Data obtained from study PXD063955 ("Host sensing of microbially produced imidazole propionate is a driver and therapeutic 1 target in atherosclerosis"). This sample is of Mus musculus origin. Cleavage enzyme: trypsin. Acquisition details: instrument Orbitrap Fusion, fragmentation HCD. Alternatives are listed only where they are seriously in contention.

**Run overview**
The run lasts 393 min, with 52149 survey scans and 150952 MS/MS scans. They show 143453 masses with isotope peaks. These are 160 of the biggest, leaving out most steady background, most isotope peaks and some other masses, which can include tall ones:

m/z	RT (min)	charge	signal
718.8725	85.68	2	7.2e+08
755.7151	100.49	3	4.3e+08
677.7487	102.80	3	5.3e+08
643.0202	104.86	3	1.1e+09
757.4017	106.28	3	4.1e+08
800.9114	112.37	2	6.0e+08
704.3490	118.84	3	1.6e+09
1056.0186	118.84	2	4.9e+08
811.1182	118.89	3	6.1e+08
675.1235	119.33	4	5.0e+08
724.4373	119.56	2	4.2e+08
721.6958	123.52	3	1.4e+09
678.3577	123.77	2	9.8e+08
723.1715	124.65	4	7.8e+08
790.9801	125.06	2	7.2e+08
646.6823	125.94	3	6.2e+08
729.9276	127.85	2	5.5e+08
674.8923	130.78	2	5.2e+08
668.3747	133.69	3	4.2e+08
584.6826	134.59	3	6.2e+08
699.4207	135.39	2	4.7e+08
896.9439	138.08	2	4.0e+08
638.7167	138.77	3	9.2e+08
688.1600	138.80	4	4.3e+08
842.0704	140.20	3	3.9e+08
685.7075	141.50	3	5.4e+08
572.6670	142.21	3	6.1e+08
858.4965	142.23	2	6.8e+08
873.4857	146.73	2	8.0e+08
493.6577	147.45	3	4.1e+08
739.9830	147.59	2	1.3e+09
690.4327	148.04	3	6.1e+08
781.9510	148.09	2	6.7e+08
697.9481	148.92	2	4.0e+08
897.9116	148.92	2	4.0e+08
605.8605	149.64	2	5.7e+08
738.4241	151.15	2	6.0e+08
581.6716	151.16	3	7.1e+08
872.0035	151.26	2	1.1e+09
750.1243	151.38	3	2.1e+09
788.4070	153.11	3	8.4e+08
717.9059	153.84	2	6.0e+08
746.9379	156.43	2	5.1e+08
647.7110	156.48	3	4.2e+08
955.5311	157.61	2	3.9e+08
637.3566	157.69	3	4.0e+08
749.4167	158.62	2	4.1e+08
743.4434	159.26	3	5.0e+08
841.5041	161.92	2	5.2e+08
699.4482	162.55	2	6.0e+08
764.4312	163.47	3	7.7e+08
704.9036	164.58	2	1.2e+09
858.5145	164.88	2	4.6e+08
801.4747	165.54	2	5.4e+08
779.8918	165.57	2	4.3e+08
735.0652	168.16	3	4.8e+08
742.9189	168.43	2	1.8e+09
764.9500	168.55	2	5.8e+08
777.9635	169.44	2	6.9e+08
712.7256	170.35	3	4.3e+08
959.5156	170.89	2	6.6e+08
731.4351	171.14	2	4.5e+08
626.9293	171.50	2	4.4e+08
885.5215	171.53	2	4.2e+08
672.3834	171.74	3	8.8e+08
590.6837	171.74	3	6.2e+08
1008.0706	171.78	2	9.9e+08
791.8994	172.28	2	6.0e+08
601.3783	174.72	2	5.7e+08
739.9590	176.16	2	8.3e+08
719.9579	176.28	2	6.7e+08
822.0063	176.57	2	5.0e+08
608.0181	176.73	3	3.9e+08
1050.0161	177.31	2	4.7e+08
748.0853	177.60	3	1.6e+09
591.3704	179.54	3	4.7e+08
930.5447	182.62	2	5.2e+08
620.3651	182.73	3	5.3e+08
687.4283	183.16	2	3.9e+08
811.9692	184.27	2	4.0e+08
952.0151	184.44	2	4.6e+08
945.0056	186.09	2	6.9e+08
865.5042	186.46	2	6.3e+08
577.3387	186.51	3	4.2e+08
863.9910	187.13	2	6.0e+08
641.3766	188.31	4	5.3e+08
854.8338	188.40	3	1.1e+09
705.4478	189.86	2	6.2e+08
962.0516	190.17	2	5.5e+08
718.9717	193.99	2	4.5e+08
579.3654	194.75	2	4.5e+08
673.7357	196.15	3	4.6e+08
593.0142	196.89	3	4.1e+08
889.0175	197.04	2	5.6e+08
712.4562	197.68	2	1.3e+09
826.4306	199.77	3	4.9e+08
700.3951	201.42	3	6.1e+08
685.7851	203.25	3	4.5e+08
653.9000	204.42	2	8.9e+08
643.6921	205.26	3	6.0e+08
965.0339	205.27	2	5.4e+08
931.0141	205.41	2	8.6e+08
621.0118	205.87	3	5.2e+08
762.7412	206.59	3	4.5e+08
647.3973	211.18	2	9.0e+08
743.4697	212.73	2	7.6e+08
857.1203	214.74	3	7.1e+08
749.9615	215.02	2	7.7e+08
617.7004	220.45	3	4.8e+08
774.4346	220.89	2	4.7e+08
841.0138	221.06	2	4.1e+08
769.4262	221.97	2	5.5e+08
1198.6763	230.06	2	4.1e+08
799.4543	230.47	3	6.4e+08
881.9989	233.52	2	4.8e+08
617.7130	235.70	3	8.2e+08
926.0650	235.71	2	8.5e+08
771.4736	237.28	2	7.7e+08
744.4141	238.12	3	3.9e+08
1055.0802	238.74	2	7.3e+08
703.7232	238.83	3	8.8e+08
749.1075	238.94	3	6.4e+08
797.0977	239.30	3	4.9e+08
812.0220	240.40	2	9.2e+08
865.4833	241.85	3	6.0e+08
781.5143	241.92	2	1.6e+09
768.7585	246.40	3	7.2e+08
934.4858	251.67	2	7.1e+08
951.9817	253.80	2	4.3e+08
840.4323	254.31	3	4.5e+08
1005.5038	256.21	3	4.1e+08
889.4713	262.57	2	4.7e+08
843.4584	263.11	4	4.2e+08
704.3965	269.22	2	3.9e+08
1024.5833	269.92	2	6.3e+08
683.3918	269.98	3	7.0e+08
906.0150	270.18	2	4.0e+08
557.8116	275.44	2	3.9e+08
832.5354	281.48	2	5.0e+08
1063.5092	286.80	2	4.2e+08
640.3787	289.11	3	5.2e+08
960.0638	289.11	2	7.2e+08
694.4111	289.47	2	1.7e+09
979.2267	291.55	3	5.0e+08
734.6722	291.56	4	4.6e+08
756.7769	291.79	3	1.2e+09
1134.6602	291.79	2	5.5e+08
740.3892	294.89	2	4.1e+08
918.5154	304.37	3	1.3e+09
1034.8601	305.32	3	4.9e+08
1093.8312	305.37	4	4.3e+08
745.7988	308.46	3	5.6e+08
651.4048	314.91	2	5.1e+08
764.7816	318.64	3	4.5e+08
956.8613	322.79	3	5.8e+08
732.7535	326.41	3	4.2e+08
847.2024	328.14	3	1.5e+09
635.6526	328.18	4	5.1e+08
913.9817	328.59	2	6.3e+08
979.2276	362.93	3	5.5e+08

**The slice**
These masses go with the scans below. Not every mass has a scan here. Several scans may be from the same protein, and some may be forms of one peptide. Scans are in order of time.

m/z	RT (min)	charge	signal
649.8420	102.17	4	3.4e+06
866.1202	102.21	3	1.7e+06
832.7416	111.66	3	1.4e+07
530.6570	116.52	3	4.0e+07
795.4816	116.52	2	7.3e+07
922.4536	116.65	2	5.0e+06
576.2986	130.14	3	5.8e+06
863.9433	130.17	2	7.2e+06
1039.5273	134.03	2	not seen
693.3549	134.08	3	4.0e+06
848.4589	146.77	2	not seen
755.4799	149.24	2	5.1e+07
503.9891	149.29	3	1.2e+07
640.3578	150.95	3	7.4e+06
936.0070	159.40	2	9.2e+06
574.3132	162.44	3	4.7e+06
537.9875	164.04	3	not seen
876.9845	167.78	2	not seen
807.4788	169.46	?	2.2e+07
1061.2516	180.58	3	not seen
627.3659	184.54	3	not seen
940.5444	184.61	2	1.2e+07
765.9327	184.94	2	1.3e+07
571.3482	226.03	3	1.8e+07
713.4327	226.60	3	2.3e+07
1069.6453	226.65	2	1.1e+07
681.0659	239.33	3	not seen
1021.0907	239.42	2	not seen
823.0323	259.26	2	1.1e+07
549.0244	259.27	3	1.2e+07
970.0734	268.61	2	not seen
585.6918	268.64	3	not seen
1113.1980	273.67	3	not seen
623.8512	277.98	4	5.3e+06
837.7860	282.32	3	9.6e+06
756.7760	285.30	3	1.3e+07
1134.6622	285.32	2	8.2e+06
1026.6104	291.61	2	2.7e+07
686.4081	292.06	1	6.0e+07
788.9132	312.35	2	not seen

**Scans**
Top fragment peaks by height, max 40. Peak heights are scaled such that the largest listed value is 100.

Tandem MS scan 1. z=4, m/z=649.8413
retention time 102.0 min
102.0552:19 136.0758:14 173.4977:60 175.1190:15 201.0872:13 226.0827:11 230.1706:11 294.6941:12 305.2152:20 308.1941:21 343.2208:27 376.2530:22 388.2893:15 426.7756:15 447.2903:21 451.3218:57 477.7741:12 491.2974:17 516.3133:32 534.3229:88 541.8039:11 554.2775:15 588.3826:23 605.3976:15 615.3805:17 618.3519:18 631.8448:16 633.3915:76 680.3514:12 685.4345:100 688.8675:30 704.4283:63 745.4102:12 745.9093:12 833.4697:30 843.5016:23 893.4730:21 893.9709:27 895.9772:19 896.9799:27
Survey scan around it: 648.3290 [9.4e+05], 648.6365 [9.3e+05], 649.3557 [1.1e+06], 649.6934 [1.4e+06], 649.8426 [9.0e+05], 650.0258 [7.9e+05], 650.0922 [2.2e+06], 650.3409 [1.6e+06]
Candidate sequences:
* [TMTpro]-AASVAENC[Carbamidomethyl]INYQQGTPHK[TMTpro] (confidence 99%)
Source protein: Latexin (Lxn, P70202)
Fragment matches:
m/z 685.4345: y3
m/z 534.3229: b3
m/z 633.3915: b4
m/z 704.4283: b5
m/z 451.3218: y1
m/z 516.3133: b3-H2O
m/z 833.4697: b6
m/z 688.8675: y9++
m/z 343.2208: y3++
m/z 588.3826: y2
m/z 843.5016: y5
m/z 376.2530: b1
m/z 447.2903: b2
m/z 305.2152: intact tag
m/z 102.0552: imm. E
m/z 615.3805: b4-H2O
m/z 631.8448: y8++
m/z 605.3976: a4
m/z 136.0758: imm. Y
m/z 201.0872: int AE
m/z 477.7741: y6-NH3++
m/z 745.9093: y10++ isotope
m/z 745.4102: y10++
m/z 294.6941: y2++
m/z 680.3514: y9-NH3++
m/z 541.8039: y7-NH3++

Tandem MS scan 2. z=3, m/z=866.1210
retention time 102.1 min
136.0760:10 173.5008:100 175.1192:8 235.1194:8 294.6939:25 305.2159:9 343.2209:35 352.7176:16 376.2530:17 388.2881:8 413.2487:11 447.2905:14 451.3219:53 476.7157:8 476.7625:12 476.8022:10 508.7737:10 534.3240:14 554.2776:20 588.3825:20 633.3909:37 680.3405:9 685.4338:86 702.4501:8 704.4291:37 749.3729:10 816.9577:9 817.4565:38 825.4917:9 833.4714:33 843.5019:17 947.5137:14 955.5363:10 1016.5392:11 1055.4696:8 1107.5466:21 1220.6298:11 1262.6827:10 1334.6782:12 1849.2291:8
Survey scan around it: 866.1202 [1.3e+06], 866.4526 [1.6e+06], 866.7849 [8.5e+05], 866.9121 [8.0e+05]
Same neutral mass as scan 1, at another charge and at about the same time. Shared peaks include that scan's b5, b6, y1, y2, y2++, y3, y3++ and y5.
Candidate sequences:
* [TMTpro]-AASVAENC[Carbamidomethyl]INYQQGTPHK[TMTpro] (confidence 99%)
Source protein: Latexin (Lxn, P70202)
Fragment matches:
m/z 685.4338: y3
m/z 451.3219: y1
m/z 704.4291: b5
m/z 633.3909: b4
m/z 343.2209: y3++
m/z 833.4714: b6
m/z 294.6939: y2++
m/z 1107.5466: b8
m/z 588.3825: y2
m/z 843.5019: y5
m/z 376.2530: b1
m/z 534.3240: b3
m/z 947.5137: b7
m/z 447.2905: b2
m/z 1334.6782: b10
m/z 413.2487: y5-H2O++
m/z 1220.6298: b9
m/z 1262.6827: y8
m/z 136.0760: imm. Y
m/z 305.2159: intact tag
m/z 825.4917: y5-H2O
m/z 235.1194: int PH

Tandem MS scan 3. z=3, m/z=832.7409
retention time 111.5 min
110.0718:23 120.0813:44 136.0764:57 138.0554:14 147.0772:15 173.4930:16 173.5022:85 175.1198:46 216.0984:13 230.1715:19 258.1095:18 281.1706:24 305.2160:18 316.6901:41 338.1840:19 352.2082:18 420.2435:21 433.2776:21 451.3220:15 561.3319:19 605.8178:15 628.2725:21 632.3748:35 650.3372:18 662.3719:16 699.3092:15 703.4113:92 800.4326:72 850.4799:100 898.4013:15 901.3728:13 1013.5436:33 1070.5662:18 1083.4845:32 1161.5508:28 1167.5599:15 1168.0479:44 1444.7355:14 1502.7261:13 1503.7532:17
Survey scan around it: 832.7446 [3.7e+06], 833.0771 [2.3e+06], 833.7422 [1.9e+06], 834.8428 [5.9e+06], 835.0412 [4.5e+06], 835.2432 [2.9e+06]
Candidate sequences:
* [TMTpro]-QQAAFYGQTLGQAQAHSQEQ selected as M+1 (confidence 90%)
Fragment matches:
m/z 850.4799: b5
m/z 703.4113: b4
m/z 136.0764: imm. Y
m/z 120.0813: imm. F
m/z 632.3748: b3
m/z 1013.5436: b6
m/z 1083.4845: y10
m/z 110.0718: imm. H
m/z 628.2725: y5
m/z 433.2776: b1
m/z 561.3319: b2
m/z 1070.5662: b7
m/z 258.1095: y2-H2O
m/z 305.2160: intact tag
m/z 898.4013: y8
m/z 147.0772: y1
m/z 699.3092: y6
m/z 216.0984: int SQ

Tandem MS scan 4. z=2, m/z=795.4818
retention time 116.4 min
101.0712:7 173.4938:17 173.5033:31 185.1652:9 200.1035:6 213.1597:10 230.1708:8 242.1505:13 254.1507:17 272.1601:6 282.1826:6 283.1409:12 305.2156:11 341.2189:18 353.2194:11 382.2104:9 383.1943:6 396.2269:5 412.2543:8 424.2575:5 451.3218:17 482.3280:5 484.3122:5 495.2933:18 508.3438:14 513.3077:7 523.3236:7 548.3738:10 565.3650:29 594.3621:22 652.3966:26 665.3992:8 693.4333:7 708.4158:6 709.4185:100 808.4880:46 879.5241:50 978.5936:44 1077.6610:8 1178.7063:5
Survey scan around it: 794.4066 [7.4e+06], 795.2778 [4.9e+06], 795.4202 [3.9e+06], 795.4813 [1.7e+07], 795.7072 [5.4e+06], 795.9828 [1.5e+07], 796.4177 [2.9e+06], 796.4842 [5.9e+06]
Candidate sequences:
* VLQATVVAVGSGGK[TMTpro] (confidence 99%)
Source protein: 10 kDa heat shock protein, mitochondrial (Hspe1, Q64433)
Fragment matches:
m/z 709.4185: y5
m/z 879.5241: y7
m/z 808.4880: y6
m/z 978.5936: y8
m/z 565.3650: y3
m/z 652.3966: y4
m/z 594.3621: b6-H2O
m/z 341.2189: b3
m/z 495.2933: b5-H2O
m/z 254.1507: int ATV-H2O
m/z 451.3218: y1
m/z 508.3438: y2
m/z 242.1505: int LQ
m/z 305.2156: intact tag
m/z 213.1597: b2
m/z 185.1652: a2
m/z 412.2543: b4
m/z 1077.6610: y9
m/z 693.4333: b7-H2O
m/z 101.0712: imm. Q
m/z 513.3077: b5
m/z 200.1035: int QA
m/z 272.1601: int ATV
m/z 1178.7063: y10

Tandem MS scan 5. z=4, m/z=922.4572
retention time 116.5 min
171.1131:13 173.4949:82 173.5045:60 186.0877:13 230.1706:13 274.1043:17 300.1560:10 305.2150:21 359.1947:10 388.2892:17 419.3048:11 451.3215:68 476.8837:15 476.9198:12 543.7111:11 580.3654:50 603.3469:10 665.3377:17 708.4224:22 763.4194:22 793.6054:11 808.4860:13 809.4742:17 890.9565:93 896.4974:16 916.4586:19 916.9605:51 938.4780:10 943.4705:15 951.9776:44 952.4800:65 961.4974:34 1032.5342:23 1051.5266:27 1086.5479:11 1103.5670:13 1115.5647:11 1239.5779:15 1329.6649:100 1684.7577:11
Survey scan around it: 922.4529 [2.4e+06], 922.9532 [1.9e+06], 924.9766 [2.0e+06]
Candidate sequences:
* [TMTpro]-LESEMETDC[Carbamidomethyl]K[TMTpro]APTAGSGQEC[Carbamidomethyl]STQEK[TMTpro] selected as M+1 (confidence 90%)
Source protein: La-related protein 7 (Larp7, Q05CL8)
Fragment matches:
m/z 451.3215: y1
m/z 952.4800: b11++ isotope
m/z 916.9605: b10++ isotope
m/z 580.3654: y2
m/z 951.9776: b11++
m/z 708.4224: y3
m/z 763.4194: b4
m/z 305.2150: intact tag
m/z 916.4586: b10++
m/z 809.4742: y4
m/z 896.4974: y5
m/z 1239.5779: b8
m/z 943.4705: b11-NH3++
m/z 1086.5479: b14++

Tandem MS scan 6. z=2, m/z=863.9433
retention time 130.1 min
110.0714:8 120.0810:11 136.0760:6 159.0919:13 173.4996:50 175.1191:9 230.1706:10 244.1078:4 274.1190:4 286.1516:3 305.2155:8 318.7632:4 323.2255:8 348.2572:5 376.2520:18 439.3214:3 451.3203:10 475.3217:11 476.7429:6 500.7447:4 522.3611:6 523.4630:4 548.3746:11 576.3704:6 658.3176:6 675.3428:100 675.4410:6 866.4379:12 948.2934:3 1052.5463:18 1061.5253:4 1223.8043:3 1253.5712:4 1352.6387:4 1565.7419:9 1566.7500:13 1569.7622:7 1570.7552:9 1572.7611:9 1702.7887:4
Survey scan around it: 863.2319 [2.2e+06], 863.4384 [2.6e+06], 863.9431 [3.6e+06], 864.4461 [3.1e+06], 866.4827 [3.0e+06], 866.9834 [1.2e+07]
Candidate sequences:
* [TMTpro]-AVTVMMDPSSTQR (confidence 99%)
Source protein: Exportin-5 (Xpo5, Q924C1)
Fragment matches:
m/z 675.3428: y6
m/z 1052.5463: b7
m/z 376.2520: b1
m/z 475.3217: b2
m/z 548.3746: a3
m/z 175.1191: y1
m/z 305.2155: intact tag
m/z 658.3176: y6-NH3
m/z 576.3704: b3
m/z 675.4410: b4
m/z 348.2572: a1
m/z 286.1516: y2-NH3

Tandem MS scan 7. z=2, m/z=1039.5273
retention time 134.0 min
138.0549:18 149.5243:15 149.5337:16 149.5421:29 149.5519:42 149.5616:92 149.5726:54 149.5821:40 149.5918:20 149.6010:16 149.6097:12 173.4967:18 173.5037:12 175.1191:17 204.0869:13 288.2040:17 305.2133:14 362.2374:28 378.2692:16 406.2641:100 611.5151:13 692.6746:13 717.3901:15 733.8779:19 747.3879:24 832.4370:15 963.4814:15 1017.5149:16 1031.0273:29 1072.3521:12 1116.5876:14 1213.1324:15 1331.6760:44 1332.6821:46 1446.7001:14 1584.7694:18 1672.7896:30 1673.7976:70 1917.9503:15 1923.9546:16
Candidate sequences:
* [TMTpro]-TPEDAQAVMNAQTEIR (confidence 99%)
Source protein: La-related protein 7 (Larp7, Q05CL8)
Fragment matches:
m/z 406.2641: b1
m/z 1332.6821: y12 isotope
m/z 1331.6760: y12
m/z 1672.7896: y15
m/z 1031.0273: precursor-NH3++
m/z 747.3879: b4
m/z 288.2040: y2
m/z 175.1191: y1
m/z 378.2692: a1
m/z 1017.5149: b7
m/z 717.3901: y6
m/z 305.2133: intact tag
m/z 1116.5876: b8
m/z 1446.7001: y13

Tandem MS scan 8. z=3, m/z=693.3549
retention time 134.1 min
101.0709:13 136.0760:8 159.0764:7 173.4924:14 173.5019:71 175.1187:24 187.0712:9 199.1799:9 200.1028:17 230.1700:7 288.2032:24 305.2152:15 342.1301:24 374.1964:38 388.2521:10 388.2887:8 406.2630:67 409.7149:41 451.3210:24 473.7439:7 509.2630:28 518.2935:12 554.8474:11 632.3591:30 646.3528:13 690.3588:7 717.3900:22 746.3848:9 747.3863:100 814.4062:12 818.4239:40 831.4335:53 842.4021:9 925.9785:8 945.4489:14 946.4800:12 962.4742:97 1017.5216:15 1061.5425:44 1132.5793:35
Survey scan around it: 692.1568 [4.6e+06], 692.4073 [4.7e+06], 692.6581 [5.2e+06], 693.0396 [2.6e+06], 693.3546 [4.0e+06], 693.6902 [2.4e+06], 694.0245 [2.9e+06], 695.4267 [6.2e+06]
The same neutral mass as scan 7, at another charge and at about the same time. The peaks in common include scan 7's b1, b4, b7, y1, y2 and y6.
Candidate sequences:
* [TMTpro]-TPEDAQAVMNAQTEIR (confidence 99%)
Source protein: La-related protein 7 (Larp7, Q05CL8)
Fragment matches:
m/z 747.3863: b4
m/z 962.4742: y8
m/z 406.2630: b1
m/z 831.4335: y7
m/z 1061.5425: y9
m/z 818.4239: b5
m/z 1132.5793: y10
m/z 632.3591: b3
m/z 342.1301: int PED
m/z 175.1187: y1
m/z 288.2032: y2
m/z 717.3900: y6
m/z 200.1028: int AQ
m/z 305.2152: intact tag
m/z 1017.5216: b7
m/z 945.4489: y8-NH3
m/z 101.0709: imm. Q
m/z 646.3528: y5
m/z 814.4062: y7-NH3
m/z 946.4800: b6
m/z 518.2935: y4
m/z 187.0712: int DA
m/z 159.0764: int DA-CO

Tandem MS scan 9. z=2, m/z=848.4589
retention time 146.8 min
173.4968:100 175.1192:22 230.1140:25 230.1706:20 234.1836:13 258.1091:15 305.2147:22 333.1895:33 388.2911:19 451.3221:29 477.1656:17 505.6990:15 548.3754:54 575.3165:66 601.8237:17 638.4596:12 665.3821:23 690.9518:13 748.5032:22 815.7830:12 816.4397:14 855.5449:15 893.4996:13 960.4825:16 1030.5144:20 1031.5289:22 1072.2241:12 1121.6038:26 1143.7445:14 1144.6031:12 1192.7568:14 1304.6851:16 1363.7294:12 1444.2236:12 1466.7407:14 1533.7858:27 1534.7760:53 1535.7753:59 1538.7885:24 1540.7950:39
Candidate sequences:
* [TMTpro]-SSSVVELDLEGTR (confidence 99%)
Source protein: La-related protein 7 (Larp7, Q05CL8)
Fragment matches:
m/z 575.3165: y5
m/z 333.1895: y3
m/z 1121.6038: b8
m/z 665.3821: b4
m/z 175.1192: y1
m/z 305.2147: intact tag
m/z 1031.5289: y9
m/z 1304.6851: y12
m/z 893.4996: b6
m/z 1363.7294: b10

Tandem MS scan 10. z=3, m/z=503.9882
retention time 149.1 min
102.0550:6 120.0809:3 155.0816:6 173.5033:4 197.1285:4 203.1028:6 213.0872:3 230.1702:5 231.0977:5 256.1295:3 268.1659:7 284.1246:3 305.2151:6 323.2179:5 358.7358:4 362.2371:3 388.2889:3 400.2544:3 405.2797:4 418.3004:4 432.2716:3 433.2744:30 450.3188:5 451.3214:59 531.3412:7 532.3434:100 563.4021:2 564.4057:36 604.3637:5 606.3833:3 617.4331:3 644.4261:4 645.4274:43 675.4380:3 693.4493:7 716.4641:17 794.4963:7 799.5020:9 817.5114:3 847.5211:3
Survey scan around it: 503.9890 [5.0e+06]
Candidate sequences:
* [TMTpro]-GAVIATELK[TMTpro] (confidence 99%)
Source protein: Eukaryotic translation initiation factor 3 subunit D (Eif3d, O70194)
Fragment matches:
m/z 532.3434: b3
m/z 451.3214: y1
m/z 645.4274: b4
m/z 564.4057: y2
m/z 433.2744: b2
m/z 716.4641: b5
m/z 799.5020: b6-H2O
m/z 794.4963: y4
m/z 693.4493: y3
m/z 305.2151: intact tag
m/z 203.1028: int TE-CO
m/z 102.0550: imm. E
m/z 231.0977: int TE
m/z 405.2797: a2
m/z 213.0872: int TE-H2O
m/z 362.2371: b1
m/z 617.4331: a4
m/z 817.5114: b6
m/z 675.4380: y3-H2O
m/z 847.5211: y5-H2O

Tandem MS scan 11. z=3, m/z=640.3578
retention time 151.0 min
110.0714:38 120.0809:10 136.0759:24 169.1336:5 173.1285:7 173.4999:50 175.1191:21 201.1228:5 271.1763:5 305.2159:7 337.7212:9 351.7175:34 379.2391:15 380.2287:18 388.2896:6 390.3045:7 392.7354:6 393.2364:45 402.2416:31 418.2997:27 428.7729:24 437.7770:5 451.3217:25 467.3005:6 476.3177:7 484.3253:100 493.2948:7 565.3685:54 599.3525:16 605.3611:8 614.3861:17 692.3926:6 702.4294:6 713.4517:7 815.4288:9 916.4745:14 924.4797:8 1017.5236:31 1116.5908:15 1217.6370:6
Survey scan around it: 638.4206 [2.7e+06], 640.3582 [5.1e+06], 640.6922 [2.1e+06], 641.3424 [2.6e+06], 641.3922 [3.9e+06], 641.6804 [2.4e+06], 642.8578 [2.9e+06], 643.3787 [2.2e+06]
Candidate sequences:
* [TMTpro]-IFHTVTTTDDPVIR (confidence 99%)
Source protein: Eukaryotic translation initiation factor 3 subunit D (Eif3d, O70194)
Fragment matches:
m/z 484.3253: y4
m/z 565.3685: b2
m/z 393.2364: b4-H2O++
m/z 110.0714: imm. H
m/z 351.7175: b3++
m/z 402.2416: b4++
m/z 1017.5236: y9
m/z 418.2997: b1
m/z 175.1191: y1
m/z 599.3525: y5
m/z 1116.5908: y10
m/z 916.4745: y8
m/z 120.0809: imm. F
m/z 815.4288: y7
m/z 173.1285: int TV-CO
m/z 305.2159: intact tag
m/z 493.2948: b6-H2O++
m/z 390.3045: a1
m/z 702.4294: b3
m/z 467.3005: y4-NH3
m/z 1217.6370: y11
m/z 271.1763: y2-NH3
m/z 201.1228: int TV

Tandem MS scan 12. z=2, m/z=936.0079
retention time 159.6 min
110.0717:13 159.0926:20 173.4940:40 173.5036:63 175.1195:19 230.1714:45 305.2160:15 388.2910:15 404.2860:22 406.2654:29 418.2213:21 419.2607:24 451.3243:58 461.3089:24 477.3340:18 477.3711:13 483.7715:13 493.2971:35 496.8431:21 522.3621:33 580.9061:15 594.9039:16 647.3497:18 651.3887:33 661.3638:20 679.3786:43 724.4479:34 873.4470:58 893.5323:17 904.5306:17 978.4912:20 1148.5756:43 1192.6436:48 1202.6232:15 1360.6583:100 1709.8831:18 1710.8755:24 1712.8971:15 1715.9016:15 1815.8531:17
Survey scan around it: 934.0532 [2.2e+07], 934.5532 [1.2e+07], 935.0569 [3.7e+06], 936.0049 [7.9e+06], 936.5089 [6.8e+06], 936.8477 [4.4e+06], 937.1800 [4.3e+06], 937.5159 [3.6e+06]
Candidate sequences:
* [TMTpro]-TSWPSDLEEAK[TMTpro] (confidence 99%)
Source protein: Exportin-5 (Xpo5, Q924C1)
Fragment matches:
m/z 451.3243: y1
m/z 1192.6436: y8
m/z 679.3786: b3
m/z 493.2971: b2
m/z 522.3621: y2
m/z 651.3887: a3
m/z 406.2654: b1
m/z 159.0926: imm. W
m/z 661.3638: b3-H2O
m/z 978.4912: b6
m/z 893.5323: y5
m/z 305.2160: intact tag
Probably mixed in: [TMTpro]-VGVK[TMTpro]PVGSDPDFQPELSGAGSR (3+), giving y1 175.1195, b2 461.3089, y7 647.3497, y9 873.4470, y11 1148.5756, y13 1360.6583, y18 1815.8531

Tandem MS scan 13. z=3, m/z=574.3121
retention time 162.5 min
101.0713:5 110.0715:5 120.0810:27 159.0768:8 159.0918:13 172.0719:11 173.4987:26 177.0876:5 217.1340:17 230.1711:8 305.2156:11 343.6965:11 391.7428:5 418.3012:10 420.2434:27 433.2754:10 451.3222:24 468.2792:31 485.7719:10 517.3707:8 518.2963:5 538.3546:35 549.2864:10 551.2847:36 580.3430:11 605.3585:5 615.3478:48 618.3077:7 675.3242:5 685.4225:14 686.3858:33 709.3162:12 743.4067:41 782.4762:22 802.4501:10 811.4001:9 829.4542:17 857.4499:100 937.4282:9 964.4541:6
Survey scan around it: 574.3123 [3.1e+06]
Candidate sequences:
* [TMTpro]-DMPYQPFSK[TMTpro] (confidence 99%)
Source protein: Eukaryotic translation initiation factor 3 subunit D (Eif3d, O70194)
Fragment matches:
m/z 551.2847: b2
m/z 538.3546: y2
m/z 120.0810: imm. F
m/z 420.2434: b1
m/z 451.3222: y1
m/z 782.4762: y4
m/z 685.4225: y3
m/z 305.2156: intact tag
m/z 811.4001: b4
m/z 391.7428: y4++
m/z 101.0713: imm. Q

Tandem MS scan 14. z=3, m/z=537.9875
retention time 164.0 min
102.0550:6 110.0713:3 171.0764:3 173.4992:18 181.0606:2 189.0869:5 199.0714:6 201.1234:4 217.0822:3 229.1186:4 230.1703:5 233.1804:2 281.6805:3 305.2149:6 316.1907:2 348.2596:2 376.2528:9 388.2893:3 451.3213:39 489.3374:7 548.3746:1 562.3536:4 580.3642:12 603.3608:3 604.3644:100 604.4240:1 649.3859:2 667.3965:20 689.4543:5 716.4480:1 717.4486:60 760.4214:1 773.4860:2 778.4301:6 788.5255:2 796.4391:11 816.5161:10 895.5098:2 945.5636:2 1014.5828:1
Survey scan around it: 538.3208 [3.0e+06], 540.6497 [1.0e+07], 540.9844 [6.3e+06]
Candidate sequences:
* [TMTpro]-ALDIVESEK[TMTpro] (confidence 99%)
Source protein: Exportin-5 (Xpo5, Q924C1)
Fragment matches:
m/z 604.3644: b3
m/z 717.4486: b4
m/z 451.3213: y1
m/z 667.3965: y3
m/z 580.3642: y2
m/z 796.4391: y4
m/z 816.5161: b5
m/z 376.2528: b1
m/z 489.3374: b2
m/z 102.0550: imm. E
m/z 778.4301: y4-H2O
m/z 305.2149: intact tag
m/z 199.0714: int ES-H2O
m/z 689.4543: a4
m/z 189.0869: int ES-CO
m/z 229.1186: int LD
m/z 201.1234: int LD-CO
m/z 562.3536: y2-H2O
m/z 281.6805: y2-H2O++
m/z 217.0822: int ES
m/z 945.5636: b6
m/z 348.2596: a1
m/z 895.5098: y5
m/z 649.3859: y3-H2O
m/z 788.5255: a5
m/z 1014.5828: b7-H2O

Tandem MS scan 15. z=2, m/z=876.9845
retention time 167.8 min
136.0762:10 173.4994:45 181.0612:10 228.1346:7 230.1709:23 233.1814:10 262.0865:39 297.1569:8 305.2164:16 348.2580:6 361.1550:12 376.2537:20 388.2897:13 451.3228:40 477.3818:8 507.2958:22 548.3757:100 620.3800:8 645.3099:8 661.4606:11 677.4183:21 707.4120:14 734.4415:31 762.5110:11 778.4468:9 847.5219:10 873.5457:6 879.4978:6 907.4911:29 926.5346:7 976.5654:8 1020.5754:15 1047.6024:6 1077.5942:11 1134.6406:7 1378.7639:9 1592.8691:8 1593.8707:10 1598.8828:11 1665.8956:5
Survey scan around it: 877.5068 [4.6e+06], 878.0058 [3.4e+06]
Candidate sequences:
* NM[Oxidation]VQFNLQTLPK[TMTpro] (confidence 99%)
Source protein: Eukaryotic translation initiation factor 3 subunit D (Eif3d, O70194)
Fragment matches:
m/z 548.3757: y2
m/z 451.3228: y1
m/z 262.0865: b2
m/z 305.2164: intact tag
m/z 361.1550: b3
m/z 762.5110: y4
m/z 661.4606: y3
m/z 297.1569: b3-CH4SO
m/z 873.5457: y5-NH3

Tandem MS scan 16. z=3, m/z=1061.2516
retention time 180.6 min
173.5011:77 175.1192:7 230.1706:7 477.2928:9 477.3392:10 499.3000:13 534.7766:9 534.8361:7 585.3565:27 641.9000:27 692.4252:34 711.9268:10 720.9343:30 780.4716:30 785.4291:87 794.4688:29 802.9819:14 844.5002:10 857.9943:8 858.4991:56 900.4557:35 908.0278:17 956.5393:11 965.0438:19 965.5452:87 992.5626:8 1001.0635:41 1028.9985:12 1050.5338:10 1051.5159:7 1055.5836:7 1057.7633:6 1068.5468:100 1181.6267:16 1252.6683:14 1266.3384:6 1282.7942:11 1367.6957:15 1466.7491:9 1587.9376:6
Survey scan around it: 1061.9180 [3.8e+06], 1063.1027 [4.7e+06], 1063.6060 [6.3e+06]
Candidate sequences: no peptide assigned

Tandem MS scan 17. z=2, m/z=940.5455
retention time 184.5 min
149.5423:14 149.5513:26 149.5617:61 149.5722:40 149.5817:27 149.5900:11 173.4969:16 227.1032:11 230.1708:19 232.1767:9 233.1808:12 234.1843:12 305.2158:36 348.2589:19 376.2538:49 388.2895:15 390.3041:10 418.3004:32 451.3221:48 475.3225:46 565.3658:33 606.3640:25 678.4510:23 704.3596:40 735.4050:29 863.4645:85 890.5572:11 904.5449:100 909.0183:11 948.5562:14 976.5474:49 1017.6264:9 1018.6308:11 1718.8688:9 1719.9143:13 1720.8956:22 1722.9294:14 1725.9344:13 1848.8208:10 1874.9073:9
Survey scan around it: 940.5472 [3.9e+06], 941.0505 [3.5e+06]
Candidate sequences:
* [TMTpro]-AVMEQIPEINK[TMTpro] (confidence 99%)
Source protein: Exportin-5 (Xpo5, Q924C1)
Fragment matches:
m/z 904.5449: y5
m/z 863.4645: b5
m/z 376.2538: b1
m/z 976.5474: b6
m/z 451.3221: y1
m/z 475.3225: b2
m/z 305.2158: intact tag
m/z 565.3658: y2
m/z 735.4050: b4
m/z 606.3640: b3
m/z 678.4510: y3
m/z 348.2589: a1
m/z 948.5562: a6
m/z 227.1032: int PE
m/z 1018.6308: y6 isotope
m/z 1017.6264: y6

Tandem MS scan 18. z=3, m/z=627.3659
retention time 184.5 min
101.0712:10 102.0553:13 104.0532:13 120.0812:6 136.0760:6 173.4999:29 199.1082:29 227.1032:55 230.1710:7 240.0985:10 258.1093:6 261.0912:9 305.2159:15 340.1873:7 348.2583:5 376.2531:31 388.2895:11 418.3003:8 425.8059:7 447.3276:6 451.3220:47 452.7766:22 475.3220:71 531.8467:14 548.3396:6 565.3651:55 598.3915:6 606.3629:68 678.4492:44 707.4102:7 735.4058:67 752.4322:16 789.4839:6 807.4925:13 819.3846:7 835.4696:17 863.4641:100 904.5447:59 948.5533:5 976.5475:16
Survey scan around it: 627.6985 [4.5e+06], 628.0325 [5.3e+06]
Same neutral mass as scan 17, at another charge and at about the same time. Shared peaks include scan 17's b3, b4, b5, b6, y1, y2, y3 and y5.
Candidate sequences:
* [TMTpro]-AVMEQIPEINK[TMTpro] (confidence 99%)
Source protein: Exportin-5 (Xpo5, Q924C1)
Fragment matches:
m/z 863.4641: b5
m/z 475.3220: b2
m/z 606.3629: b3
m/z 735.4058: b4
m/z 904.5447: y5
m/z 565.3651: y2
m/z 227.1032: int PE
m/z 451.3220: y1
m/z 678.4492: y3
m/z 376.2531: b1
m/z 199.1082: int PE-CO
m/z 452.7766: y5++
m/z 835.4696: a5
m/z 976.5475: b6
m/z 305.2159: intact tag
m/z 102.0553: imm. E
m/z 807.4925: y4
m/z 104.0532: imm. M
m/z 101.0712: imm. Q
m/z 240.0985: int EQ-H2O
m/z 261.0912: int ME
m/z 340.1873: int IPE
m/z 707.4102: a4
m/z 258.1093: int EQ
m/z 548.3396: y2-NH3
m/z 447.3276: a2
m/z 789.4839: y4-H2O
m/z 948.5533: a6
m/z 348.2583: a1

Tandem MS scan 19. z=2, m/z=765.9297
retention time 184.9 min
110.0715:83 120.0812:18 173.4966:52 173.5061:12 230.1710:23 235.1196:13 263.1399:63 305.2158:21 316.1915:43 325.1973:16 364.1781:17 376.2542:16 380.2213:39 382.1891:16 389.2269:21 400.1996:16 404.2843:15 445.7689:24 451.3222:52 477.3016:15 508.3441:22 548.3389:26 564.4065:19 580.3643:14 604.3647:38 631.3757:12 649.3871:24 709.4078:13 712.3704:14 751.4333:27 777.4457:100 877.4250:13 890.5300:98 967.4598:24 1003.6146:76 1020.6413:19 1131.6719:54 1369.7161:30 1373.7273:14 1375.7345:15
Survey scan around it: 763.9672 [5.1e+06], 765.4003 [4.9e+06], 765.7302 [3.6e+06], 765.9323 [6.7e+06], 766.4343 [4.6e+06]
Candidate sequences:
* [TMTpro]-TEWMDLK[TMTpro] (confidence 90%)
Source protein: La-related protein 7 (Larp7, Q05CL8)
Fragment matches:
m/z 451.3222: y1
m/z 967.4598: b5
m/z 305.2158: intact tag
m/z 564.4065: y2

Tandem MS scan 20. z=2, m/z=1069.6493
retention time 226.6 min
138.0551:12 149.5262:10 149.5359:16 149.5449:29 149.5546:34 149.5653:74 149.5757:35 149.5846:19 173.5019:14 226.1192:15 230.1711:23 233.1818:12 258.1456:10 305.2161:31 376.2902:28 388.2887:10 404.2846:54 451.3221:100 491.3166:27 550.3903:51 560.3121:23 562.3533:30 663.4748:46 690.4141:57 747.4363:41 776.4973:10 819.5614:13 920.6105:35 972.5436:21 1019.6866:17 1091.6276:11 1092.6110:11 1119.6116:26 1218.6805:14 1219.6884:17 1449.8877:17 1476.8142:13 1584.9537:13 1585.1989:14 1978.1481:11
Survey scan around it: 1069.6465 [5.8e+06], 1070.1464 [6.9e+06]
Candidate sequences:
* [TMTpro]-VSAQGPQFVTGVIVK[TMTpro] (confidence 99%)
Source protein: La-related protein 7 (Larp7, Q05CL8)
Fragment matches:
m/z 451.3221: y1
m/z 690.4141: b4
m/z 404.2846: b1
m/z 550.3903: y2
m/z 663.4748: y3
m/z 747.4363: b5
m/z 920.6105: y6
m/z 305.2161: intact tag
m/z 562.3533: b3
m/z 376.2902: a1
m/z 491.3166: b2
m/z 1119.6116: b8
m/z 972.5436: b7
m/z 1019.6866: y7
m/z 1219.6884: b9 isotope
m/z 226.1192: int PQ
m/z 1218.6805: b9
m/z 819.5614: y5
m/z 1091.6276: a8
m/z 258.1456: int VTG

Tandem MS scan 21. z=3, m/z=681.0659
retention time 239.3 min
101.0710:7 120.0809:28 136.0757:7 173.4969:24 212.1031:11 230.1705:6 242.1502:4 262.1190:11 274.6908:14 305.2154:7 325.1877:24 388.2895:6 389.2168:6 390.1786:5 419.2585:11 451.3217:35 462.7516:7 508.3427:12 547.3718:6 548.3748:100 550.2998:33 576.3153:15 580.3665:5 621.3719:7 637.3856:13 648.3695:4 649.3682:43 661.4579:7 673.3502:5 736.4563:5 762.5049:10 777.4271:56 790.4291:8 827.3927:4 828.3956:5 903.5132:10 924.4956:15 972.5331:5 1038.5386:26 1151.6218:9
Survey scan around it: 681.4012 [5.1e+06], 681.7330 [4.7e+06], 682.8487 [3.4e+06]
Against scan 15, the neutral mass is about 288.22 Da heavier. Shared peaks include that scan's y1, y2, y3 and y4. Shifted by that mass: that scan's b2 to 550.2998, b3 to 649.3682.
Candidate sequences:
* [TMTpro]-NMVQFNLQTLPK[TMTpro] (confidence 99%)
Source protein: Eukaryotic translation initiation factor 3 subunit D (Eif3d, O70194)
Fragment matches:
m/z 548.3748: y2
m/z 777.4271: b4
m/z 649.3682: b3
m/z 451.3217: y1
m/z 550.2998: b2
m/z 120.0809: imm. F
m/z 1038.5386: b6
m/z 924.4956: b5
m/z 274.6908: y2++
m/z 262.1190: int FN
m/z 419.2585: b1
m/z 762.5049: y4
m/z 1151.6218: b7
m/z 305.2154: intact tag
m/z 101.0710: imm. Q
m/z 661.4579: y3
m/z 621.3719: a3
m/z 390.1786: int QFN
m/z 242.1502: int LQ

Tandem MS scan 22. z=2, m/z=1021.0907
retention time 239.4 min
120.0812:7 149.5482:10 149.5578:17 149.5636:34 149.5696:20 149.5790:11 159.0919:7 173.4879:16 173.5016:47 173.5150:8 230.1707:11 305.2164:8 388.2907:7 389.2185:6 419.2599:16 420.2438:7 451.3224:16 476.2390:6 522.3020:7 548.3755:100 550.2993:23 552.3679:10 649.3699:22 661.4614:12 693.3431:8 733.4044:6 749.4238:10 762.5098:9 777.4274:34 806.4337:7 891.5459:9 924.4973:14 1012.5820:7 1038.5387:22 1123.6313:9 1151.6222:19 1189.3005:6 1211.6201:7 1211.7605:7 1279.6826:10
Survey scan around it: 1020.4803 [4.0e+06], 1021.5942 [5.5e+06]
Same neutral mass as scan 21, at another charge and at about the same time. Recurring here: scan 21's b4, b5, b6, b7, y1, y2, y3 and y4.
Candidate sequences:
* [TMTpro]-NMVQFNLQTLPK[TMTpro] (confidence 99%)
Source protein: Eukaryotic translation initiation factor 3 subunit D (Eif3d, O70194)
Fragment matches:
m/z 548.3755: y2
m/z 777.4274: b4
m/z 550.2993: b2
m/z 649.3699: b3
m/z 1038.5387: b6
m/z 1151.6222: b7
m/z 451.3224: y1
m/z 419.2599: b1
m/z 924.4973: b5
m/z 661.4614: y3
m/z 1279.6826: b8
m/z 762.5098: y4
m/z 1123.6313: a7
m/z 305.2164: intact tag
m/z 120.0812: imm. F
m/z 1012.5820: precursor-NH3++
m/z 522.3020: a2

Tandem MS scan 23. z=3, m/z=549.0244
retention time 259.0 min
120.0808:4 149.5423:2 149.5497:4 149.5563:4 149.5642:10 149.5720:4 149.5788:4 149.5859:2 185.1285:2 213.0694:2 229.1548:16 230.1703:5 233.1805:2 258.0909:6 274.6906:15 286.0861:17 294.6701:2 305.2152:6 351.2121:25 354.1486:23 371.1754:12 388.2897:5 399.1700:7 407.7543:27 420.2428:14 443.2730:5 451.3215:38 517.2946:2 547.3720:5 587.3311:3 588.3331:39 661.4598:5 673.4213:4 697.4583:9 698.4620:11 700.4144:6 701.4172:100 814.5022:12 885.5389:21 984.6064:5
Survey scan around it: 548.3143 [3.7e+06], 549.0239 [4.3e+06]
Candidate sequences:
* [TMTpro]-DPALLAVIPK[TMTpro] (confidence 99%)
Source protein: Exportin-5 (Xpo5, Q924C1)
Fragment matches:
m/z 701.4172: b4
m/z 588.3331: b3
m/z 451.3215: y1
m/z 885.5389: b6
m/z 274.6906: y2++
m/z 420.2428: b1
m/z 814.5022: b5
m/z 305.2152: intact tag
m/z 661.4598: y3
m/z 984.6064: b7
m/z 673.4213: a4
m/z 517.2946: b2
m/z 185.1285: int AL

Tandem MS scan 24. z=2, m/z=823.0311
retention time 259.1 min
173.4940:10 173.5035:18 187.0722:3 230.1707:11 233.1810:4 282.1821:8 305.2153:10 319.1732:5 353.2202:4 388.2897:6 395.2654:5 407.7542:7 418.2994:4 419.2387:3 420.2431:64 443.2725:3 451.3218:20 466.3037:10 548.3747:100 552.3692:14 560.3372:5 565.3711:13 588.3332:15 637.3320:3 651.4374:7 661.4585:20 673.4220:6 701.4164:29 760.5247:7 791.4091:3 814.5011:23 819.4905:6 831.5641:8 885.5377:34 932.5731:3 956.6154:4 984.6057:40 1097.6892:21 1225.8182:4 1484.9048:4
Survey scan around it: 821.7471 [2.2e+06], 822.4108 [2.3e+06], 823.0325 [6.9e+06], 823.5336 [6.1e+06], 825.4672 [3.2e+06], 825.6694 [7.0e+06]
Same neutral mass as scan 23, in a different charge state and at about the same time. Shared peaks include scan 23's b1, b3, b4, b5, b6, b7, y1 and y3.
Candidate sequences:
* [TMTpro]-DPALLAVIPK[TMTpro] (confidence 99%)
Source protein: Exportin-5 (Xpo5, Q924C1)
Fragment matches:
m/z 548.3747: y2
m/z 420.2431: b1
m/z 984.6057: b7
m/z 885.5377: b6
m/z 701.4164: b4
m/z 814.5011: b5
m/z 1097.6892: b8
m/z 451.3218: y1
m/z 661.4585: y3
m/z 588.3332: b3
m/z 565.3711: int PALLAV
m/z 305.2153: intact tag
m/z 466.3037: int PALLA
m/z 831.5641: y5
m/z 282.1821: int PAL
m/z 760.5247: y4
m/z 673.4220: a4
m/z 395.2654: int PALL
m/z 560.3372: a3
m/z 1225.8182: y9
m/z 956.6154: a7

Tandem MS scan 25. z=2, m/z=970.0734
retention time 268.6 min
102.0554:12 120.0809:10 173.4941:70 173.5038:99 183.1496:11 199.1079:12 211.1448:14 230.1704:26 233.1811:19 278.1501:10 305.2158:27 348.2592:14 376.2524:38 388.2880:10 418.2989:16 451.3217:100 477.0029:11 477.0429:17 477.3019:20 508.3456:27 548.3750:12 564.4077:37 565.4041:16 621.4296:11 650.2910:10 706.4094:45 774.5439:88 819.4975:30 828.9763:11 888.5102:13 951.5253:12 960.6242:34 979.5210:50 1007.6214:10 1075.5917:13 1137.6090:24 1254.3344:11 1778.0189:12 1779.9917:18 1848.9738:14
Candidate sequences:
* [TMTpro]-ATTQLC[Carbamidomethyl]WPLLK[TMTpro] (confidence 99%)
Source protein: Exportin-5 (Xpo5, Q924C1)
Fragment matches:
m/z 451.3217: y1
m/z 774.5439: y4
m/z 979.5210: b6
m/z 706.4094: b4
m/z 376.2524: b1
m/z 564.4077: y2
m/z 960.6242: y5
m/z 819.4975: b5
m/z 305.2158: intact tag
m/z 477.3019: b2
m/z 211.1448: int PL
m/z 348.2592: a1
m/z 951.5253: a6
m/z 183.1496: int PL-CO

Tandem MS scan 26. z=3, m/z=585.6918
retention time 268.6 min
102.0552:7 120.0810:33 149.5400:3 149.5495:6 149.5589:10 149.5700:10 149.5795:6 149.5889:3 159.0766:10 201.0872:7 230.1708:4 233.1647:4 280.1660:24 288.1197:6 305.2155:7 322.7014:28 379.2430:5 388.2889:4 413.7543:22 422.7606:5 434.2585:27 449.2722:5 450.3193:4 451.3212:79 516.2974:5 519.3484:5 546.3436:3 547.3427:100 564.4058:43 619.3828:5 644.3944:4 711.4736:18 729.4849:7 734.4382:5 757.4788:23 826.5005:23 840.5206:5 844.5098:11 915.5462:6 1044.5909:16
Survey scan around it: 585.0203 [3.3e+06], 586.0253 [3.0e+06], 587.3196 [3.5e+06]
Candidate sequences:
* [TMTpro]-ELPLSAEFLK[TMTpro] (confidence 99%)
Source protein: tRNA (32-2'-O)-methyltransferase regulator THADA (Thada, A8C756)
Fragment matches:
m/z 547.3427: b2
m/z 451.3212: y1
m/z 564.4058: y2
m/z 120.0810: imm. F
m/z 434.2585: b1
m/z 757.4788: b4
m/z 826.5005: b5-H2O
m/z 711.4736: y3
m/z 1044.5909: b7
m/z 844.5098: b5
m/z 159.0766: int SA
m/z 201.0872: int AE
m/z 102.0552: imm. E
m/z 305.2155: intact tag
m/z 729.4849: a4
m/z 288.1197: int SAE
m/z 915.5462: b6
m/z 519.3484: a2
m/z 840.5206: y4
m/z 644.3944: b3

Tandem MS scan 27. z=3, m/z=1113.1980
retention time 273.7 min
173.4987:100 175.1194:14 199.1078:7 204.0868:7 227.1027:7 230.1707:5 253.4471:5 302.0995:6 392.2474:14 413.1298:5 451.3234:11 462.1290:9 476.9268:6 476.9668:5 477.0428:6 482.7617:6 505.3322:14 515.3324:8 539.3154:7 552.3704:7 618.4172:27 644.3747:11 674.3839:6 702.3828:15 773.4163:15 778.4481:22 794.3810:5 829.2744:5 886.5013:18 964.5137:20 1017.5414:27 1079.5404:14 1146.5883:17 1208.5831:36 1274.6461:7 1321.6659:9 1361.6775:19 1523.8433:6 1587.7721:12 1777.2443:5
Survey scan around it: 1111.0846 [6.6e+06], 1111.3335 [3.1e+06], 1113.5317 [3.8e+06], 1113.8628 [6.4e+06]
Candidate sequences:
* [TMTpro]-SILC[Carbamidomethyl]GEDEIAEDNPESQEMLEEQLVR (confidence 99%)
Source protein: Exportin-5 (Xpo5, Q924C1)
Fragment matches:
m/z 1208.5831: b8
m/z 1017.5414: y8
m/z 618.4172: b3
m/z 778.4481: b4
m/z 964.5137: b6
m/z 1361.6775: y11
m/z 886.5013: y7
m/z 1146.5883: y9
m/z 773.4163: y6
m/z 1079.5404: b7
m/z 505.3322: b2
m/z 175.1194: y1
m/z 392.2474: b1
m/z 1587.7721: y13
m/z 644.3747: y5
m/z 462.1290: int C[Carbamidomethyl]GED
m/z 1321.6659: b9
m/z 515.3324: y4
m/z 1274.6461: y10
m/z 227.1027: int PE
m/z 199.1078: int PE-CO
m/z 302.0995: int GED

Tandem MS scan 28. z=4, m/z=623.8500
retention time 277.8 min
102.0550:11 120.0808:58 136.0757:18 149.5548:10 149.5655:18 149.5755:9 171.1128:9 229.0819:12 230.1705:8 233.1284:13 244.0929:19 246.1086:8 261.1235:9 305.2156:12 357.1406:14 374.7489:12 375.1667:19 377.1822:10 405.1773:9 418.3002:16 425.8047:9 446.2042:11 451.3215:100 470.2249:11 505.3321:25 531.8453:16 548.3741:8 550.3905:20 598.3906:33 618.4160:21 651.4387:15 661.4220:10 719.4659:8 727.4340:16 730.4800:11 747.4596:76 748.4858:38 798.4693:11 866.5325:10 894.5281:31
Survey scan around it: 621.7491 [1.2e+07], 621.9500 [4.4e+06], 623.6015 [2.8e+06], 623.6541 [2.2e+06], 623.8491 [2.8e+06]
Candidate sequences:
* [TMTpro]-LSLEFPSGYPYNAPTVK[TMTpro] selected as M+1 (confidence 98%)
Source protein: Ubiquitin-conjugating enzyme E2 C (Ube2c, Q9D1C1)
Fragment matches:
m/z 451.3215: y1
m/z 747.4596: b4
m/z 120.0808: imm. F
m/z 748.4858: y4
m/z 894.5281: b5
m/z 505.3321: b2
m/z 618.4160: b3
m/z 550.3905: y2
m/z 375.1667: int PYN
m/z 136.0757: imm. Y
m/z 418.3002: b1
m/z 651.4387: y3
m/z 233.1284: int YP-CO
m/z 374.7489: y4++
m/z 305.2156: intact tag
m/z 102.0550: imm. E
m/z 446.2042: int PYNA
m/z 730.4800: y4-H2O
m/z 866.5325: a5
m/z 261.1235: int YP
m/z 405.1773: int PSGY
m/z 719.4659: a4

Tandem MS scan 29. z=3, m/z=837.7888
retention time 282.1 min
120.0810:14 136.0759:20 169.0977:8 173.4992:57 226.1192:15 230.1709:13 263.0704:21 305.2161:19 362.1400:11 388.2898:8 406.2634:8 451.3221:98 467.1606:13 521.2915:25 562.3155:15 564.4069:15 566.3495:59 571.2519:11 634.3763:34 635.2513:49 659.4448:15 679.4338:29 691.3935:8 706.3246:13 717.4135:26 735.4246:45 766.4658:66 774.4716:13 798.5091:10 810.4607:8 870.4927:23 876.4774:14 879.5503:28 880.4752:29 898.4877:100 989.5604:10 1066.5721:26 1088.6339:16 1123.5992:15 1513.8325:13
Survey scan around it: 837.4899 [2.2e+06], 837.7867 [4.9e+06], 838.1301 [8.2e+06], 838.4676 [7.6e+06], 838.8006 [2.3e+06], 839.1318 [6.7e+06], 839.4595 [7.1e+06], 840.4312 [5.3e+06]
Candidate sequences:
* [TMTpro]-TDITYPAGFM[Oxidation]DVISIDK[TMTpro] selected as M+1 (confidence 90%)
Source protein: Small ribosomal subunit protein eS4 (Rps4x, P62702)
Fragment matches:
m/z 898.4877: b5
m/z 451.3221: y1
m/z 766.4658: y4
m/z 566.3495: y2
m/z 635.2513: int PAGFM[Oxidation]D
m/z 735.4246: b4
m/z 634.3763: b3
m/z 880.4752: b5-H2O
m/z 679.4338: y3
m/z 879.5503: y5
m/z 1066.5721: b7
m/z 717.4135: b4-H2O
m/z 521.2915: b2
m/z 870.4927: a5
m/z 263.0704: int M[Oxidation]D
m/z 136.0759: imm. Y
m/z 305.2161: intact tag
m/z 226.1192: int PAG
m/z 1123.5992: b8
m/z 120.0810: imm. F
m/z 467.1606: int GFM[Oxidation]D
m/z 362.1400: int M[Oxidation]DV
m/z 169.0977: int PA
m/z 406.2634: b1
Probably mixed in: [TMTpro]-GEAVTNLVPSMVSLEETK[TMTpro] (3+), giving b3 562.3155, y4 810.4607, b6 876.4774, b7 989.5604, b8 1088.6339

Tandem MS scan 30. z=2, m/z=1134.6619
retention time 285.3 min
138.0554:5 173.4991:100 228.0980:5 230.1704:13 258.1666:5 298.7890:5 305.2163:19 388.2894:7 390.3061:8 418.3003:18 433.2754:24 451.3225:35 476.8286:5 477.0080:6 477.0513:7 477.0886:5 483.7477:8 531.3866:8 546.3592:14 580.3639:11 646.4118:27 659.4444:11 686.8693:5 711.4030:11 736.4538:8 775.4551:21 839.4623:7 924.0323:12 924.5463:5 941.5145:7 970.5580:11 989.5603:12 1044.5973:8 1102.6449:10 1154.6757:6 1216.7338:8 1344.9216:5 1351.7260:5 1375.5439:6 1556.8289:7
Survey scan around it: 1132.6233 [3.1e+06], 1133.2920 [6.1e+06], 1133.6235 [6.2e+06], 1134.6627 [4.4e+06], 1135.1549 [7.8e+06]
Candidate sequences:
* [TMTpro]-QLLSNELLLTQMEK[TMTpro] (confidence 99%)
Source protein: Exportin-5 (Xpo5, Q924C1)
Fragment matches:
m/z 451.3225: y1
m/z 433.2754: b1
m/z 305.2163: intact tag
m/z 546.3592: b2
m/z 989.5603: b6
m/z 659.4444: b3
m/z 711.4030: y3
m/z 580.3639: y2
m/z 1102.6449: b7
m/z 839.4623: y4

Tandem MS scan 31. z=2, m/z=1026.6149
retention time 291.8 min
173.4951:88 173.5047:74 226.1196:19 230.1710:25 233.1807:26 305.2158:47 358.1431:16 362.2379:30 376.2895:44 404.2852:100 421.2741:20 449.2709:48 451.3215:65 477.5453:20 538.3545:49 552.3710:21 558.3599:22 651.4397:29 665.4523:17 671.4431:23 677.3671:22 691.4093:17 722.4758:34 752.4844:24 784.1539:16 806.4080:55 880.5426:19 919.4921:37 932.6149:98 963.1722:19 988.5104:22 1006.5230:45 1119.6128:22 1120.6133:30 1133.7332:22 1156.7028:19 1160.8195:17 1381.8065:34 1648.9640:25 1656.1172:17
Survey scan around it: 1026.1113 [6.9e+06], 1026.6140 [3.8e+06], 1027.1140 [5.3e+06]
Candidate sequences:
* [TMTpro]-VPGLPQYLQSLTK[TMTpro] (confidence 90%)
Source protein: tRNA (32-2'-O)-methyltransferase regulator THADA (Thada, A8C756)
Fragment matches:
m/z 404.2852: b1
m/z 451.3215: y1
m/z 305.2158: intact tag
m/z 376.2895: a1
m/z 1381.8065: y9
m/z 1648.9640: y12
m/z 752.4844: y4
m/z 671.4431: b4
m/z 558.3599: b3
m/z 552.3710: y2
m/z 1156.7028: y7
m/z 880.5426: y5
m/z 665.4523: y3
m/z 691.4093: y9++
Probably mixed in: [TMTpro]-GSPMEISLPIALSK[TMTpro] (2+), giving b2 449.2709, y2 538.3545, y3 651.4397, b4 677.3671, y4 722.4758, b5 806.4080, b6 919.4921, y6 932.6149, b7 1006.5230, b8 1119.6128

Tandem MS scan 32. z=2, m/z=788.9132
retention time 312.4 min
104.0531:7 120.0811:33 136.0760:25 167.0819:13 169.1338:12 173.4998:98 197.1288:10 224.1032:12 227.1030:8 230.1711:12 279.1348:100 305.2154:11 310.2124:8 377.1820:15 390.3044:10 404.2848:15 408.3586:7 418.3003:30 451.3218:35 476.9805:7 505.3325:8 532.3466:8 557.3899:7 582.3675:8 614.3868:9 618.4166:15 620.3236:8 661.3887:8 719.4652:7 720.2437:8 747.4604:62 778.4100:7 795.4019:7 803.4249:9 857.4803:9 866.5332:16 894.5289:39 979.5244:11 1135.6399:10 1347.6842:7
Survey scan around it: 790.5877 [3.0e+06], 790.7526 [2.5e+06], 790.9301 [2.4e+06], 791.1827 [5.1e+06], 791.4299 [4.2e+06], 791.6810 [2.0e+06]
Candidate sequences:
* [TMTpro]-LSLEFPSGYPY (confidence 99%)
Source protein: Ubiquitin-conjugating enzyme E2 C (Ube2c, Q9D1C1)
Fragment matches:
m/z 279.1348: y2
m/z 747.4604: b4
m/z 894.5289: b5
m/z 120.0811: imm. F
m/z 418.3003: b1
m/z 136.0760: imm. Y
m/z 866.5332: a5
m/z 618.4166: b3
m/z 305.2154: intact tag
m/z 390.3044: a1
m/z 1135.6399: b8
m/z 505.3325: b2
m/z 719.4652: a4

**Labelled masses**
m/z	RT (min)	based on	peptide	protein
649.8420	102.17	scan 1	[TMTpro]-AASVAENC[Carbamidomethyl]INYQQGTPHK[TMTpro]	Lxn
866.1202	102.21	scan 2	[TMTpro]-AASVAENC[Carbamidomethyl]INYQQGTPHK[TMTpro]	Lxn
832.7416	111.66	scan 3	[TMTpro]-QQAAFYGQTLGQAQAHSQEQ selected as M+1	-
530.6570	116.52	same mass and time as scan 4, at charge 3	VLQATVVAVGSGGK[TMTpro]	Hspe1
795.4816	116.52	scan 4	VLQATVVAVGSGGK[TMTpro]	Hspe1
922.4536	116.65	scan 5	[TMTpro]-LESEMETDC[Carbamidomethyl]K[TMTpro]APTAGSGQEC[Carbamidomethyl]STQEK[TMTpro] selected as M+1	Larp7
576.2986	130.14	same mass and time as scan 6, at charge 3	[TMTpro]-AVTVMMDPSSTQR	Xpo5
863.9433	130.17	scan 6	[TMTpro]-AVTVMMDPSSTQR	Xpo5
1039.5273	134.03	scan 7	[TMTpro]-TPEDAQAVMNAQTEIR	Larp7
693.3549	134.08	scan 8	[TMTpro]-TPEDAQAVMNAQTEIR	Larp7
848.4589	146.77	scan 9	[TMTpro]-SSSVVELDLEGTR	Larp7
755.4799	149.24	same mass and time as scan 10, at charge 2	[TMTpro]-GAVIATELK[TMTpro]	Eif3d
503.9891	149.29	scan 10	[TMTpro]-GAVIATELK[TMTpro]	Eif3d
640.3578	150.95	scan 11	[TMTpro]-IFHTVTTTDDPVIR	Eif3d
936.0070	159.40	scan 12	[TMTpro]-TSWPSDLEEAK[TMTpro]	Xpo5
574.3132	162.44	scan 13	[TMTpro]-DMPYQPFSK[TMTpro]	Eif3d
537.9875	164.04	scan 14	[TMTpro]-ALDIVESEK[TMTpro]	Xpo5
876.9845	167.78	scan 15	NM[Oxidation]VQFNLQTLPK[TMTpro]	Eif3d
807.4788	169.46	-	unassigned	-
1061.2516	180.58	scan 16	unassigned	-
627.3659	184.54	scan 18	[TMTpro]-AVMEQIPEINK[TMTpro]	Xpo5
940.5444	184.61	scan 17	[TMTpro]-AVMEQIPEINK[TMTpro]	Xpo5
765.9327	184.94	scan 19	[TMTpro]-TEWMDLK[TMTpro]	Larp7
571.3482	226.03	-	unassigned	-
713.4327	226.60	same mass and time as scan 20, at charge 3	[TMTpro]-VSAQGPQFVTGVIVK[TMTpro]	Larp7
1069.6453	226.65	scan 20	[TMTpro]-VSAQGPQFVTGVIVK[TMTpro]	Larp7
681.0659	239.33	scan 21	[TMTpro]-NMVQFNLQTLPK[TMTpro]	Eif3d
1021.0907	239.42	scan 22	[TMTpro]-NMVQFNLQTLPK[TMTpro]	Eif3d
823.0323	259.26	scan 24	[TMTpro]-DPALLAVIPK[TMTpro]	Xpo5
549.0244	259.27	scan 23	[TMTpro]-DPALLAVIPK[TMTpro]	Xpo5
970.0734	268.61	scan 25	[TMTpro]-ATTQLC[Carbamidomethyl]WPLLK[TMTpro]	Xpo5
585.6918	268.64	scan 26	[TMTpro]-ELPLSAEFLK[TMTpro]	Thada
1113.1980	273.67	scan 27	[TMTpro]-SILC[Carbamidomethyl]GEDEIAEDNPESQEMLEEQLVR	Xpo5
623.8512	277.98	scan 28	[TMTpro]-LSLEFPSGYPYNAPTVK[TMTpro] selected as M+1	Ube2c
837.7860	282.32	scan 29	[TMTpro]-TDITYPAGFM[Oxidation]DVISIDK[TMTpro] selected as M+1	Rps4x
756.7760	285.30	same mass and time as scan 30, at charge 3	[TMTpro]-QLLSNELLLTQMEK[TMTpro]	Xpo5
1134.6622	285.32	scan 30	[TMTpro]-QLLSNELLLTQMEK[TMTpro]	Xpo5
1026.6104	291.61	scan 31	[TMTpro]-VPGLPQYLQSLTK[TMTpro]	Thada
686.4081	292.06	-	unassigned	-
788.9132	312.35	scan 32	[TMTpro]-LSLEFPSGYPY	Ube2c

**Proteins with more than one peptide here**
- Scans 5, 7, 8, 9, 19 and 20: 5 peptides of La-related protein 7 (Larp7, Q05CL8). These scans cover residues 90-102, 378-384, 407-446 and 487-502 of its 570 residues.
- Scans 6, 12, 14, 17, 18, 23, 24, 25, 27 and 30: 8 peptides of Exportin-5 (Xpo5, Q924C1). These scans cover residues 16-28, 387-396, 632-645, 735-745, 802-810, 938-963, 1047-1057 and 1113-1123 of its 1204 residues.
- Scans 10, 11, 13, 15, 21 and 22: 4 peptides of Eukaryotic translation initiation factor 3 subunit D (Eif3d, O70194). These scans cover residues 27-35, 113-124, 223-236 and 418-426 of its 548 residues.
- Scans 26 and 31: 2 peptides of tRNA (32-2'-O)-methyltransferase regulator THADA (Thada, A8C756). These scans cover residues 1501-1513 and 1878-1887 of its 1938 residues.
- Scans 28 and 32: 2 peptides of Ubiquitin-conjugating enzyme E2 C (Ube2c, Q9D1C1). These scans cover residues 81-97 of its 179 residues.